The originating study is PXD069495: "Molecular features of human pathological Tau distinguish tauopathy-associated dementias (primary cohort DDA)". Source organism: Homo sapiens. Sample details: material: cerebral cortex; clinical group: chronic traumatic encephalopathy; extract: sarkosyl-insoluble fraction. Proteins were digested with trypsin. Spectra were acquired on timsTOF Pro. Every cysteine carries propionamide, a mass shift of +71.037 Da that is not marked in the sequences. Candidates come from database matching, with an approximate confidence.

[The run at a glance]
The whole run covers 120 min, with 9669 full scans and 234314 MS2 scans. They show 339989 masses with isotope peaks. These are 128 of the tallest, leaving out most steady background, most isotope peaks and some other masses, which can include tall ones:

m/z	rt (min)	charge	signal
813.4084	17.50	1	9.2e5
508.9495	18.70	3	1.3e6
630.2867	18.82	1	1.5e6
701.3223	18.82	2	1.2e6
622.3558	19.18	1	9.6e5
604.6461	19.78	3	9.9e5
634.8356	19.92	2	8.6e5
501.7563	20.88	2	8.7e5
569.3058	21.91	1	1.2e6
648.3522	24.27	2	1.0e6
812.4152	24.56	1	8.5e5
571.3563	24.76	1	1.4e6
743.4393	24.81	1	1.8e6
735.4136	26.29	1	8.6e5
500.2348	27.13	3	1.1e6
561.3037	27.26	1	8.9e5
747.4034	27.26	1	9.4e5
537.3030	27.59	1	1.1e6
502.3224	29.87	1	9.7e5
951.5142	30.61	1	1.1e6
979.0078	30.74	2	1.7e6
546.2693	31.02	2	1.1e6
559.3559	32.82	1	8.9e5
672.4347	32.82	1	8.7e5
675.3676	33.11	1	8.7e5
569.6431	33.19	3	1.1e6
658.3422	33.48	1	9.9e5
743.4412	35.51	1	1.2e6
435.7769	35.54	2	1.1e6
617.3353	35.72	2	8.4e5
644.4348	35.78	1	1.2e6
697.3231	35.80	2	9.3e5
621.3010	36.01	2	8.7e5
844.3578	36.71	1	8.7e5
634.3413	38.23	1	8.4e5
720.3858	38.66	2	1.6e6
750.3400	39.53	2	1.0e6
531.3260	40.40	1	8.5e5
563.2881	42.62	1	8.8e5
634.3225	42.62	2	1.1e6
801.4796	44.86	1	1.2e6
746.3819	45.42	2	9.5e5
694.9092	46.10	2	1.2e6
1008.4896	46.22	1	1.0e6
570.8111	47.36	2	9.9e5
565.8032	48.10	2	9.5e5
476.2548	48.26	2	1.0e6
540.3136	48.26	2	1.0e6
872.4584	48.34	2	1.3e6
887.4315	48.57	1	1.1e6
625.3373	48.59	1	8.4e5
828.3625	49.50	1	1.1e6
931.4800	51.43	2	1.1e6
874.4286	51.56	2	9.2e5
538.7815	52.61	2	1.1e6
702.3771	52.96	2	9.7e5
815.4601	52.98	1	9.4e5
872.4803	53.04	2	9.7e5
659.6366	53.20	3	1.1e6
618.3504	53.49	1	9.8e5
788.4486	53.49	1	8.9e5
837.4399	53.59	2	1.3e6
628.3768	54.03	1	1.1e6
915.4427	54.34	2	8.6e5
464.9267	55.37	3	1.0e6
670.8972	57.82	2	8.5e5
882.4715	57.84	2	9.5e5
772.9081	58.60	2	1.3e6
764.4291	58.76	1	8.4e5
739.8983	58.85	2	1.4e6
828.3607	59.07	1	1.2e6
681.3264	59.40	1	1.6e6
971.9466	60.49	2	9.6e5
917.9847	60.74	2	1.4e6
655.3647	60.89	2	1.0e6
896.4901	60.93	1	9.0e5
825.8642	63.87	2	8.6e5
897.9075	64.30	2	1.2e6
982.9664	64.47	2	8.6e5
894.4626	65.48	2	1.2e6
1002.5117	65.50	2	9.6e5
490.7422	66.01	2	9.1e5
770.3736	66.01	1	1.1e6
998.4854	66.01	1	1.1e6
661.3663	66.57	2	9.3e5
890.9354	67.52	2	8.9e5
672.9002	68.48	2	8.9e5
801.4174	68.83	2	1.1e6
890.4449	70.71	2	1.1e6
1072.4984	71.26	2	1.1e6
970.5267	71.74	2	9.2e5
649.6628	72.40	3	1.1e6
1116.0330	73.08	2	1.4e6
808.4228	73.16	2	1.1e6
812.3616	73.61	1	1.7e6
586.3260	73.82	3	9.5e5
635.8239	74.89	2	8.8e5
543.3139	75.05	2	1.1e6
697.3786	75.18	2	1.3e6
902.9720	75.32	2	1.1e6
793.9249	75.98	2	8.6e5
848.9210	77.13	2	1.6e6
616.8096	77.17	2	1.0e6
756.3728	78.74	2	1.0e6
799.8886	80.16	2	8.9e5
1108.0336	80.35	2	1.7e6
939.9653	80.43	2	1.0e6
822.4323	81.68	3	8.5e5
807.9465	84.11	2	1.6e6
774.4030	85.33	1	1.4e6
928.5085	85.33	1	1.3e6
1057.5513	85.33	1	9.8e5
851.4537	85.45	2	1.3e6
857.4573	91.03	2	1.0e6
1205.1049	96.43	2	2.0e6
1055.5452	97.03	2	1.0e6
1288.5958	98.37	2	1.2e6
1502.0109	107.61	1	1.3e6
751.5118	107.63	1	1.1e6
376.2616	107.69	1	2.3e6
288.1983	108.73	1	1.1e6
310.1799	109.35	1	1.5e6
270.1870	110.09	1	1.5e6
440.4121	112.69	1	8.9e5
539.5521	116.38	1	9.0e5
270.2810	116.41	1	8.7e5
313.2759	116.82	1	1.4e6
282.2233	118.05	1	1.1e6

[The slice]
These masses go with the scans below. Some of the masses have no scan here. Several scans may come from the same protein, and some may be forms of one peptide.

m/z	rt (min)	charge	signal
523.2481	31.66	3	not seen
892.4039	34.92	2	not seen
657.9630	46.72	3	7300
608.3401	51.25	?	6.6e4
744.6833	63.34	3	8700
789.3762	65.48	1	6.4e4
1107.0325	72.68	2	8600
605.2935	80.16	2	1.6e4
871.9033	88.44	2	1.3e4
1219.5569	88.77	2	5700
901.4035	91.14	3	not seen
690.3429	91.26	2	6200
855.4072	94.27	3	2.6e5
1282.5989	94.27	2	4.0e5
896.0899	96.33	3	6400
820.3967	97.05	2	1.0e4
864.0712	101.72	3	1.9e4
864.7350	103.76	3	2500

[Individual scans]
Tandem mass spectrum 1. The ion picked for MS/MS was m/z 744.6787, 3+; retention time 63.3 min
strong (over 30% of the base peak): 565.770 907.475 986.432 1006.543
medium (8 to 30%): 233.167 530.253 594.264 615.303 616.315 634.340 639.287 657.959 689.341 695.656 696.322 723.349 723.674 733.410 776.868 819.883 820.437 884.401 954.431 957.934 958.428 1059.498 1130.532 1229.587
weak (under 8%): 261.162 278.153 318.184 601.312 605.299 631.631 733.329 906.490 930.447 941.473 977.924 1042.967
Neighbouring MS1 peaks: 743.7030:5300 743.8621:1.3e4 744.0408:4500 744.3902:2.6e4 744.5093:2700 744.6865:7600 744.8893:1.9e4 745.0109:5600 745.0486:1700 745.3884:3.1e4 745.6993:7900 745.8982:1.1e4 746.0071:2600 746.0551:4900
Labelled peaks: 278.153 y2 +MK; 941.473 y8; 689.341 y12++; 819.883 y14++ +SC; 884.401 y15++ +E; 957.934 y16++ +M(+15.99); 986.432 y17++ +G; 657.959 y17+++; 1042.967 y18++ +L; 695.656 y18+++; 261.162 b2 +FL; 318.184 b3 +G; 594.264 b5 +M(+15.99)E; 977.924 b17++; 954.431 y17-CH4SO++; 233.167 a2; 958.428 y16++ isotope
Possible sequences:
* FLGM(+15.99)ESCGIHETTFNSIMK: very likely, 90%
From: Actin, cytoplasmic 2 (ACTG1, P63261) (or a close relative)

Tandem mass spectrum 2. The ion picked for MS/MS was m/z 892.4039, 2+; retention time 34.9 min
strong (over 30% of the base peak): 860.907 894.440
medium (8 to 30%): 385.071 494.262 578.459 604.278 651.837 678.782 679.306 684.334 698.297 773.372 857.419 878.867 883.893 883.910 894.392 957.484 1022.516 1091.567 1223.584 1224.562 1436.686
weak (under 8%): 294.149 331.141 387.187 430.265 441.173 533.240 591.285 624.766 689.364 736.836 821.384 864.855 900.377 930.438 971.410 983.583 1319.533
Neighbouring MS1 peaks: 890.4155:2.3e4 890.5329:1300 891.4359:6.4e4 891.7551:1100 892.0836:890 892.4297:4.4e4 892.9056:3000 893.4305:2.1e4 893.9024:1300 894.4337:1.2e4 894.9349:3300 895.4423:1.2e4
Labelled peaks: 294.149 y2 +M(+15.99)K; 494.262 y4 +SI; 957.484 y8; 1223.584 y10 +HE; 698.297 b6; 591.285 y5-NH3; 1022.516 y9-CH4SO; 736.836 b13-H2O++; 883.893 precursor-NH3++
Possible sequences:
* ESCGIHETTFNSIM(+15.99)K: likely, 80%
From: Actin, cytoplasmic 2 (ACTG1, P63261) (or a close relative), if the peptide is right

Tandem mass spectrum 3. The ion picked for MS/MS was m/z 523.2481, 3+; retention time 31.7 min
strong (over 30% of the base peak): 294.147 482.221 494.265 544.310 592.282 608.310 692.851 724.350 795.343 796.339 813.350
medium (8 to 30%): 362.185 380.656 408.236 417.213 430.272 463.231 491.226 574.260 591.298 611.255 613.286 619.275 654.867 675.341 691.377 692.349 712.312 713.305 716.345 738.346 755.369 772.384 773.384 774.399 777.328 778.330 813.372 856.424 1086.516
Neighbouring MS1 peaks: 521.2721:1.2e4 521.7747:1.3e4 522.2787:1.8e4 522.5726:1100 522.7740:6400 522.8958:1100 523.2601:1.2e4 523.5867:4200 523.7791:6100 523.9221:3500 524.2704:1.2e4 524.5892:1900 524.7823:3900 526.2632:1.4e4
Labelled peaks: 294.147 y2 +M(+15.99)K; 494.265 y4 +SI; 608.310 y5 +N; 755.369 y6 +F; 856.424 y7 +T; 1086.516 y9 +ET; 482.221 b4; 611.255 b5 +E; 712.312 b6 +T; 813.350 b7 +T; 544.310 y5-CH4SO; 691.377 y6-CH4SO; 738.346 y6-NH3; 795.343 b7-H2O
Possible sequences:
* CGIHETTFNSIM(+15.99)K: near certain, 99%
From: Actin, cytoplasmic 2 (ACTG1, P63261) (or a close relative)

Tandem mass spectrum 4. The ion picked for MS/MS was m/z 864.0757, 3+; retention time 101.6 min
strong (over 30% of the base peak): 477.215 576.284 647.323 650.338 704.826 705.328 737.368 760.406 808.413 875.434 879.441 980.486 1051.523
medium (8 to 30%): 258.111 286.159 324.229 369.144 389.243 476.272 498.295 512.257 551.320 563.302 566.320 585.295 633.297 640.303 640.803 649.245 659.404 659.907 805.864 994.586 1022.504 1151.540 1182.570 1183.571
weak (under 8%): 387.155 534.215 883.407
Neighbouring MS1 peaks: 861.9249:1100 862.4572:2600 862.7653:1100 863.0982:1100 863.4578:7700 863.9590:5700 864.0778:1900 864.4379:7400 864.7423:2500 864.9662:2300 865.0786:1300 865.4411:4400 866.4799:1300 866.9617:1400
Labelled peaks: 389.243 y3 +LEK; 476.272 y4 +S; 563.302 y5 +S; 650.338 y6 +S; 737.368 y7 +S; 808.413 y8 +A; 879.441 y9 +A; 980.486 y10 +T; 1051.523 y11 +A; 1182.570 y12 +M; 477.215 b3 +(+26.02)-LCY; 576.284 b4 +V; 647.323 b5 +A; 760.406 b6 +L; 875.434 b7 +D; 1022.504 b8 +F; 1151.540 b9 +E; 286.159 a2; 258.111 int(EQ); 1183.571 y12 isotope
Possible sequences:
* (+26.02)-LCYVALDFEQEMATAASSSSLEK: very likely, 85%
From: Actin, cytoplasmic 2 (ACTG1, P63261) (or a close relative)

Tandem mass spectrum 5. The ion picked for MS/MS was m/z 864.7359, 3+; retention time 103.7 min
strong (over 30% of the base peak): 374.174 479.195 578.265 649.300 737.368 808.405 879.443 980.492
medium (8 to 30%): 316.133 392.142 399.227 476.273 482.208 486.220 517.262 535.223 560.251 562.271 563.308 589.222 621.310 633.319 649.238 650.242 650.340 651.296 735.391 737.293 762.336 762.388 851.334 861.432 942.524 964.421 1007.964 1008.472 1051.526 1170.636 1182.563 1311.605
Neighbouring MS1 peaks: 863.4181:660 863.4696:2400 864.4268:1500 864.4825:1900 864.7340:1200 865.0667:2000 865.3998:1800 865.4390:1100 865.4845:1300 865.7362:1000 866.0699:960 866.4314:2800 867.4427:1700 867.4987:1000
Against scan 4, the neutral mass is about 1.98 Da heavier. Shared peaks include that scan's y5, y6, y7, y8, y9, y10, y11 and y12. Shifted by that mass: scan 4's b3 to 479.195, b4 to 578.265, b5 to 649.300, b6 to 762.388.
Labelled peaks: 476.273 y4; 563.308 y5 +S; 650.340 y6 +S; 737.368 y7 +S; 808.405 y8 +A; 879.443 y9 +A; 980.492 y10 +T; 1051.526 y11 +A; 1182.563 y12 +M; 1311.605 y13 +E; 1007.964 y19++; 316.133 b2 +(+27.99)-LC; 479.195 b3 +Y; 578.265 b4 +V; 649.300 b5 +A; 762.388 b6 +L; 633.319 y6-NH3; 861.432 y9-H2O; 517.262 y11-H2O++; 560.251 b4-H2O; 621.310 a5; 399.227 int(VALD); 1008.472 y19++ isotope
Possible sequences:
* (+27.99)-LCYVALDFEQEMATAASSSSLEK: very likely, 90%
From: Actin, cytoplasmic 2 (ACTG1, P63261) (or a close relative)

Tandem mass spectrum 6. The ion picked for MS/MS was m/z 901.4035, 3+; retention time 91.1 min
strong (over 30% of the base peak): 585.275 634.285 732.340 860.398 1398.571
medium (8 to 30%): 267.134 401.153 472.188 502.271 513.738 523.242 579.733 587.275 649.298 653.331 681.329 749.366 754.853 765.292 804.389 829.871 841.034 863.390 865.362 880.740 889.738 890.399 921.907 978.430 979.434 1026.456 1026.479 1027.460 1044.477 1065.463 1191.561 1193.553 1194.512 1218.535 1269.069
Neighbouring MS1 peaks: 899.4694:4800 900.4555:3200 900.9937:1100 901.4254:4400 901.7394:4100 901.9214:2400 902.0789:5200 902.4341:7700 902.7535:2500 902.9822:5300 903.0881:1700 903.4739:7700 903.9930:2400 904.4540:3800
Labelled peaks: 267.134 y2 +TF; 634.285 y5 +HET; 804.389 y7 +GI; 978.430 y8 +C; 1065.463 y9 +S; 1194.512 y10 +E; 1398.571 y12 +GM(+15.99); 829.871 y14++ +FL; 921.907 y16++ +PS; 401.153 b3 +CPE; 472.188 b4 +A; 585.275 b5 +L; 732.340 b6 +F; 860.398 b7 +Q; 1044.477 b9 +PS; 1191.561 b10 +F; 1218.535 b21++; 1269.069 b22++ +T; 1026.479 b9-H2O; 1027.460 b9-NH3; 649.298 int(PSFLGM(+15.99))
Possible sequences:
* CPEALFQPSFLGM(+15.99)ESCGIHETTF: near certain, 99%
From: Actin, cytoplasmic 2 (ACTG1, P63261) (or a close relative)

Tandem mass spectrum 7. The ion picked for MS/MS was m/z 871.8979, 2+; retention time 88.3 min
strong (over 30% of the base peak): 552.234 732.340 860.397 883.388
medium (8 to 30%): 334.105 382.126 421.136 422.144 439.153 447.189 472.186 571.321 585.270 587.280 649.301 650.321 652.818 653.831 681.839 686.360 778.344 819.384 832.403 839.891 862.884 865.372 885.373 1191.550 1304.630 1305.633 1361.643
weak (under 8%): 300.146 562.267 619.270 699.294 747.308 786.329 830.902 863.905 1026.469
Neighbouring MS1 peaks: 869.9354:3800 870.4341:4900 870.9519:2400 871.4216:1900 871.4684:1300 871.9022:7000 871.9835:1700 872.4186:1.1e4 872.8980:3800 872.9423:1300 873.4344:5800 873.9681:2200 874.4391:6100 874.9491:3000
Compared with scan 6, the neutral mass is about 959.41 Da lighter. Recurring here: scan 6's b4, b5, b6, b7 and b10. Moved by the same mass: scan 6's y12 to 439.153 (y4 here).
Labelled peaks: 382.126 y3 +M(+15.99)ES; 439.153 y4 +G; 552.234 y5 +L; 699.294 y6 +F; 786.329 y7 +S; 883.388 y8 +P; 472.186 b4; 585.270 b5 +L; 732.340 b6 +F; 860.397 b7 +Q; 1191.550 b10 +PSF; 1304.630 b11 +L; 1361.643 b12 +G; 421.136 y4-H2O; 819.384 y8-CH4SO; 865.372 y8-H2O; 1026.469 b9-H2O; 832.403 a7; 839.891 precursor-CH4SO++; 862.884 precursor-H2O++; 334.105 int(GM(+15.99)E); 447.189 int(LGM(+15.99)E); 649.301 int(PSFLGM(+15.99))
Possible sequences:
* CPEALFQPSFLGM(+15.99)ES: near certain, 99%
From: Actin, cytoplasmic 2 (ACTG1, P63261) (or a close relative)

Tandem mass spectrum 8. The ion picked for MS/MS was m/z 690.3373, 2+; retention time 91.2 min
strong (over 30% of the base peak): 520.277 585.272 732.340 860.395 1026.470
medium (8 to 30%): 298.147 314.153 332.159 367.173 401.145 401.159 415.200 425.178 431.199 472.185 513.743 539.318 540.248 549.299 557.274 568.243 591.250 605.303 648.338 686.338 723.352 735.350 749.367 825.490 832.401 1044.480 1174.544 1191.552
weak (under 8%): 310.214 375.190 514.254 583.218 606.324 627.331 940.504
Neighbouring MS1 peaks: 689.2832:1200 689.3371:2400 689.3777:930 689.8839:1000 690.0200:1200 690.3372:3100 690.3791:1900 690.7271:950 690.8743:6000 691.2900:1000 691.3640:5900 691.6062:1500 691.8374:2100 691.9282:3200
Labelled peaks: 520.277 y5; 648.338 y6 +Q; 401.145 b3 +CPE; 472.185 b4 +A; 585.272 b5 +I; 732.340 b6 +F; 860.395 b7 +Q; 1044.480 b9 +PS; 1191.552 b10 +F; 1026.470 b9-H2O; 1174.544 b10-NH3; 557.274 a5; 832.401 a7; 332.159 int(PSF)
Possible sequences:
* CPEAIFQPSFLG: toss-up, 50%
* CPEALFQPSFLG: toss-up, 50%
From: Actin, cytoplasmic 2 (ACTG1, P63261) (or a close relative)

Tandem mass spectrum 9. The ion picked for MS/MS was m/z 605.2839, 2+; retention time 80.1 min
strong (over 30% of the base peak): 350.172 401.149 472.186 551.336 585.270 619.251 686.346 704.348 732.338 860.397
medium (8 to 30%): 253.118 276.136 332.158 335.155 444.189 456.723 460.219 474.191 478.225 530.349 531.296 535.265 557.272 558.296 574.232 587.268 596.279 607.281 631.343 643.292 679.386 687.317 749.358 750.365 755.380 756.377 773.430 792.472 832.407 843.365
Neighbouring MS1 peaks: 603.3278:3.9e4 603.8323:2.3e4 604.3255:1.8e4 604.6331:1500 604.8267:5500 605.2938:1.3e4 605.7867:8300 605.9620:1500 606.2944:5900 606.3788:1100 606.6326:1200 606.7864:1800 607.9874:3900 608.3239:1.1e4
Labelled peaks: 253.118 y2 +SF; 350.172 y3 +P; 478.225 y4 +Q; 401.149 b3 +CPE; 472.186 b4 +A; 585.270 b5 +I; 732.338 b6 +F; 860.397 b7 +Q; 332.158 y3-H2O; 460.219 y4-H2O; 843.365 b7-NH3; 444.189 a4; 557.272 a5; 704.348 a6; 832.407 a7; 596.279 precursor-H2O++; 276.136 int(FQ); 558.296 int(PEAIF)
Possible sequences:
* CPEAIFQPSF: toss-up, 50%
* CPEALFQPSF: toss-up, 50%
From: Actin, cytoplasmic 2 (ACTG1, P63261) (or a close relative)

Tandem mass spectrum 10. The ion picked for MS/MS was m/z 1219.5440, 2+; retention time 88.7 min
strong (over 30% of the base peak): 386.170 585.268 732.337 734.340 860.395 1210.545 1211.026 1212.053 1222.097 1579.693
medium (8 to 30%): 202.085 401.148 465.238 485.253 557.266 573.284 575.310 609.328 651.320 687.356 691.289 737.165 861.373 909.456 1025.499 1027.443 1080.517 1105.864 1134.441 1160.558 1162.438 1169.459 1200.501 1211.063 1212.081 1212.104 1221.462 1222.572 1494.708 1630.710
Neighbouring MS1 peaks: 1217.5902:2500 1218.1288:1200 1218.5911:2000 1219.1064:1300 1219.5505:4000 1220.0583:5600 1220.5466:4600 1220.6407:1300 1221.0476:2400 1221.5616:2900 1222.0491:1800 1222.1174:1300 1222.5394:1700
Compared with scan 6, the neutral mass is about 264.12 Da lighter. The peaks in common include scan 6's b3, b5, b6 and b7.
Labelled peaks: 386.170 y3 +HET; 401.148 b3 +CPE; 585.268 b5 +AL; 732.337 b6 +F; 860.395 b7 +Q; 1210.545 precursor-H2O++; 1211.026 precursor-NH3++
Possible sequences:
* CPEALFQPSFLGMESCGIHET: very likely, 90%
From: Actin, cytoplasmic 2 (ACTG1, P63261) (or a close relative)

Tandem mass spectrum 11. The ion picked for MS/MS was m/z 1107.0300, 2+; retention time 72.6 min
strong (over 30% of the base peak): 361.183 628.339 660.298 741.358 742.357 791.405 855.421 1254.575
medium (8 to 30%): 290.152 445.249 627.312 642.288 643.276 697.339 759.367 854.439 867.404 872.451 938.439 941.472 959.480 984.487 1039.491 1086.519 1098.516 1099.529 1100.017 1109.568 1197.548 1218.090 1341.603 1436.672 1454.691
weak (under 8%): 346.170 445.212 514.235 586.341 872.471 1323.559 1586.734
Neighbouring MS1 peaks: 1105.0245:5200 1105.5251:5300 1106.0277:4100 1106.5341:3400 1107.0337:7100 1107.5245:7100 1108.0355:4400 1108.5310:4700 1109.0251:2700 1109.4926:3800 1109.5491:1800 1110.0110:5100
Labelled peaks: 361.183 y3 +ADR; 628.339 y6 +PGI; 791.405 y7 +Y; 938.439 y8 +M(+15.99); 1039.491 y9 +T; 1197.548 y11 +GT; 1254.575 y12 +G; 1341.603 y13 +S; 1454.691 y14 +L; 445.212 b4; 660.298 b6 +NT; 759.367 b7 +V; 872.451 b8 +L; 959.480 b9 +S; 1436.672 y14-H2O; 642.288 b6-H2O; 643.276 b6-NH3; 741.358 b7-H2O; 854.439 b8-H2O; 855.421 b8-NH3; 941.472 b9-H2O; 346.170 a3; 1098.516 precursor-NH3++
Possible sequences:
* D(-18.01)LYANTVLSGGTTM(+15.99)YPGIADR: toss-up, 60%
* DLYANT(-18.01)VLSGGTTM(+15.99)YPGIADR: long shot, 20%
From: Actin, cytoplasmic 2 (ACTG1, P63261) (or a close relative)

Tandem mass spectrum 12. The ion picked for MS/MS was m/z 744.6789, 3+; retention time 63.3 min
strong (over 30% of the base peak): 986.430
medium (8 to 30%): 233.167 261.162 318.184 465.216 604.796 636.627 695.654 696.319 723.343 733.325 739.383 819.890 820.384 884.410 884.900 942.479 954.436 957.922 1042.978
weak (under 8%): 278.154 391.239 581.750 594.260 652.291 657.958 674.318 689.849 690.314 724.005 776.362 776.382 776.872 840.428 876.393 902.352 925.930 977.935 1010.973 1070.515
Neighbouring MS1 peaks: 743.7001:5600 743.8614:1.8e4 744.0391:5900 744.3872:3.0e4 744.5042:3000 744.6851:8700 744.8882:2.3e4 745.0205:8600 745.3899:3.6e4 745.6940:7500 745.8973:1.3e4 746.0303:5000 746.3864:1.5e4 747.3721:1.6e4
Same precursor as scan 1 and at about the same time. The peaks in common include that scan's y2, y14++, y15++, y16++, y17++, y17+++, y18++ and y18+++.
Labelled peaks: 278.154 y2 +MK; 391.239 y3 +I; 739.383 y6 +FNS; 840.428 y7 +T; 1070.515 y9 +ET; 776.362 y13++; 819.890 y14++ +S; 884.410 y15++ +E; 957.922 y16++ +M(+15.99); 986.430 y17++ +G; 657.958 y17+++; 1042.978 y18++ +L; 695.654 y18+++; 261.162 b2 +FL; 318.184 b3 +G; 465.216 b4 +M(+15.99); 594.260 b5 +E; 581.750 b10++; 977.935 b17++; 925.930 y16-CH4SO++; 954.436 y17-CH4SO++; 1010.973 y18-CH4SO++; 233.167 a2; 723.343 precursor-CH4SO+++; 820.384 y14++ isotope
Possible sequences:
* FLGM(+15.99)ESCGIHETTFNSIMK: near certain, 99%
From: Actin, cytoplasmic 2 (ACTG1, P63261) (or a close relative)

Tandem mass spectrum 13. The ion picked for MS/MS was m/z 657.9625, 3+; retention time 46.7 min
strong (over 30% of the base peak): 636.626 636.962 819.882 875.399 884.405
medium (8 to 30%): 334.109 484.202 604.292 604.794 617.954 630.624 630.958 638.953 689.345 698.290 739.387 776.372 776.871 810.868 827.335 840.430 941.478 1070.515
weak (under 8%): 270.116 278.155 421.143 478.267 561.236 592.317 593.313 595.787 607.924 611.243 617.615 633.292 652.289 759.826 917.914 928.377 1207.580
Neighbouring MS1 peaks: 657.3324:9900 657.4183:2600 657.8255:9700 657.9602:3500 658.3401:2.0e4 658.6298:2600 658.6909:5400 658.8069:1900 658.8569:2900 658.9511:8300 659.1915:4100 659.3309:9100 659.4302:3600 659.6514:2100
Compared with scan 1, the neutral mass is about 260.15 Da lighter. Recurring here: scan 1's y2, y8, y12++, y14++ and y15++. Shifted by that mass: that scan's b5 to 334.109 (b3 here).
Labelled peaks: 278.155 y2 +MK; 478.267 y4 +SI; 592.317 y5 +N; 739.387 y6 +F; 840.430 y7 +T; 941.478 y8 +T; 1070.515 y9 +E; 1207.580 y10 +H; 604.292 y10++; 689.345 y12++ +GI; 776.372 y13++ +C; 819.882 y14++ +S; 884.405 y15++ +E; 638.953 y16+++ +M(+15.99); 334.109 b3 +GM(+15.99)E; 421.143 b4 +S; 595.787 y10-NH3++; 810.868 y14-H2O++; 875.399 y15-H2O++; 636.626 precursor-CH4SO+++; 652.289 precursor-NH3+++; 636.962 precursor-CH4SO+++ isotope
Possible sequences:
* GM(+15.99)ESCGIHETTFNSIMK: near certain, 99%
From: Actin, cytoplasmic 2 (ACTG1, P63261) (or a close relative)

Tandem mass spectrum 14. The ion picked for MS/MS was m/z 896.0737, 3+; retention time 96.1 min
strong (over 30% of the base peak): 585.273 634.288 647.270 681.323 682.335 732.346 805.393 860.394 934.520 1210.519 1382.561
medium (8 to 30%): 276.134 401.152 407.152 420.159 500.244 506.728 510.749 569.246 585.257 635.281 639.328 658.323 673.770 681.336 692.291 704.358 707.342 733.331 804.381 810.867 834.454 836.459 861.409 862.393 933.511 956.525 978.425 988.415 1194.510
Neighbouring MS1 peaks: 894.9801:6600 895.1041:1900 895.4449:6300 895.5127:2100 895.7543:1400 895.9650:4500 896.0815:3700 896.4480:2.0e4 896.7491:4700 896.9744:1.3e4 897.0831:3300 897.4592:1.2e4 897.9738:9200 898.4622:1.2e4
Compared with scan 6, the neutral mass is about 15.99 Da lighter. Recurring here: scan 6's b3, b5, b6, b7, y5, y7, y8 and y10. Shifted by that mass, divided by the ion's charge: scan 6's b21++ to 1210.519, y12 to 1382.561.
Labelled peaks: 634.288 y5; 804.381 y7 +GI; 978.425 y8 +C; 1194.510 y10 +ES; 1382.561 y12 +GM; 401.152 b3 +CPE; 585.273 b5 +AL; 732.346 b6 +F; 860.394 b7 +Q; 1210.519 b21++
Possible sequences:
* CPEALFQPSFLGMESCGIHETTF: very likely, 90%
From: Actin, cytoplasmic 2 (ACTG1, P63261) (or a close relative)

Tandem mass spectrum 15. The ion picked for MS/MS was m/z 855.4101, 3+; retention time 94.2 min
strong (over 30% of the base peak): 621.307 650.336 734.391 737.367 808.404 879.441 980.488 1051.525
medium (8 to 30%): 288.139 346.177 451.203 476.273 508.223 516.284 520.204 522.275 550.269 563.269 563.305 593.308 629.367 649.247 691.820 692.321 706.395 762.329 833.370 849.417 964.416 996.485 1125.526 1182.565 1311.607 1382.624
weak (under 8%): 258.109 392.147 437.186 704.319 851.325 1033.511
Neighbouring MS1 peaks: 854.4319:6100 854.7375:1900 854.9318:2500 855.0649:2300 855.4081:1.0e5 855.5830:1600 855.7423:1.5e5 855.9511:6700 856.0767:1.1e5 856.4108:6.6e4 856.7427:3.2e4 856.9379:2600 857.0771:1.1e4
Relative to scan 4, this peptide measures about 26.00 Da lighter. The peaks in common include that scan's y5, y6, y7, y8, y9, y10, y11 and y12. Moved by the same mass: that scan's b8 to 996.485, b9 to 1125.526.
Labelled peaks: 476.273 y4; 563.305 y5 +S; 650.336 y6 +S; 737.367 y7 +S; 808.404 y8 +A; 879.441 y9 +A; 980.488 y10 +T; 1051.525 y11 +A; 1182.565 y12 +M; 1311.607 y13 +E; 288.139 b2 +LC; 451.203 b3 +Y; 550.269 b4 +V; 621.307 b5 +A; 734.391 b6 +L; 849.417 b7 +D; 996.485 b8 +F; 1125.526 b9 +E; 1382.624 b11 +QE; 1033.511 y11-H2O; 522.275 a4; 593.308 a5; 706.395 a6; 258.109 int(EQ); 392.147 int(DFE); 437.186 int(CYV); 508.223 int(CYVA); 520.204 int(DFEQ)
Possible sequences:
* LCYVALDFEQEMATAASSSSLEK: near certain, 99%
From: Actin, cytoplasmic 2 (ACTG1, P63261) (or a close relative)

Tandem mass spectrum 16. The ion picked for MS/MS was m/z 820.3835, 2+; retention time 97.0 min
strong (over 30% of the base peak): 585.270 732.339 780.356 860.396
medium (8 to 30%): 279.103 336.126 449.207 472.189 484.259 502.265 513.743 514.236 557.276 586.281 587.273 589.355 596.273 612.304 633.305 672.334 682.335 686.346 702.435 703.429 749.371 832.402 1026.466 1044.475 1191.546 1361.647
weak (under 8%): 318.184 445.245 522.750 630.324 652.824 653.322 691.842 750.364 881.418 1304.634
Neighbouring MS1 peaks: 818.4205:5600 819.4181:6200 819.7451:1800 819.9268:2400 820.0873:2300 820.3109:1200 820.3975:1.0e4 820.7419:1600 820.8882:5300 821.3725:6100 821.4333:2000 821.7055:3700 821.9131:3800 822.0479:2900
Relative to scan 10, this peptide measures about 798.32 Da lighter. The peaks in common include scan 10's b5, b6 and b7.
Labelled peaks: 279.103 y2 +ME; 336.126 y3 +G; 449.207 y4 +L; 596.273 y5 +F; 780.356 y7 +PS; 472.189 b4; 585.270 b5 +L; 732.339 b6 +F; 860.396 b7 +Q; 1044.475 b9 +PS; 1191.546 b10 +F; 1304.634 b11 +L; 1361.647 b12 +G; 1026.466 b9-H2O; 557.276 a5; 832.402 a7; 318.184 int(FLG); 445.245 int(PSFL); 502.265 int(PSFLG); 633.305 int(PSFLGM); 686.346 int(PEALFQ)
Possible sequences:
* CPEALFQPSFLGME: near certain, 99%
From: Actin, cytoplasmic 2 (ACTG1, P63261) (or a close relative)

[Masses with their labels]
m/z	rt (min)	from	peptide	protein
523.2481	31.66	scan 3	CGIHETTFNSIM(+15.99)K	ACTG1 (or a close relative)
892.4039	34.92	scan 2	ESCGIHETTFNSIM(+15.99)K (uncertain)	ACTG1 (or a close relative), if the peptide is right
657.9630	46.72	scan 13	GM(+15.99)ESCGIHETTFNSIMK	ACTG1 (or a close relative)
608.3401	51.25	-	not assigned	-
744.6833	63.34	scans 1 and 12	FLGM(+15.99)ESCGIHETTFNSIMK	ACTG1 (or a close relative)
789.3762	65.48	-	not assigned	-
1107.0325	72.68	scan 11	D(-18.01)LYANTVLSGGTTM(+15.99)YPGIADR (site uncertain)	ACTG1 (or a close relative)
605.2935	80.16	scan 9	CPEAIFQPSF (I or L uncertain)	ACTG1 (or a close relative)
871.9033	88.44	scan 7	CPEALFQPSFLGM(+15.99)ES	ACTG1 (or a close relative)
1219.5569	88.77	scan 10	CPEALFQPSFLGMESCGIHET	ACTG1 (or a close relative)
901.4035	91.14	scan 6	CPEALFQPSFLGM(+15.99)ESCGIHETTF	ACTG1 (or a close relative)
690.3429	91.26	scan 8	CPEAIFQPSFLG (I or L uncertain)	ACTG1 (or a close relative)
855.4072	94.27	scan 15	LCYVALDFEQEMATAASSSSLEK	ACTG1 (or a close relative)
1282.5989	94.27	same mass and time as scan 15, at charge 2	LCYVALDFEQEMATAASSSSLEK	ACTG1 (or a close relative)
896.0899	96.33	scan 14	CPEALFQPSFLGMESCGIHETTF	ACTG1 (or a close relative)
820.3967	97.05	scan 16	CPEALFQPSFLGME	ACTG1 (or a close relative)
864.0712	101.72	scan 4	(+26.02)-LCYVALDFEQEMATAASSSSLEK	ACTG1 (or a close relative)
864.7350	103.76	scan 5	(+27.99)-LCYVALDFEQEMATAASSSSLEK	ACTG1 (or a close relative)

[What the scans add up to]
- Scans 1, 3, 4, 5, 6, 7, 8, 9, 10, 11, 12, 13, 14, 15 and 16: 11 peptides of Actin, cytoplasmic 2 (ACTG1, P63261). These scans cover residues 216-238, 257-284 and 292-312 of its 375 residues. Each could also come from a close relative. Scan 2 may belong here too.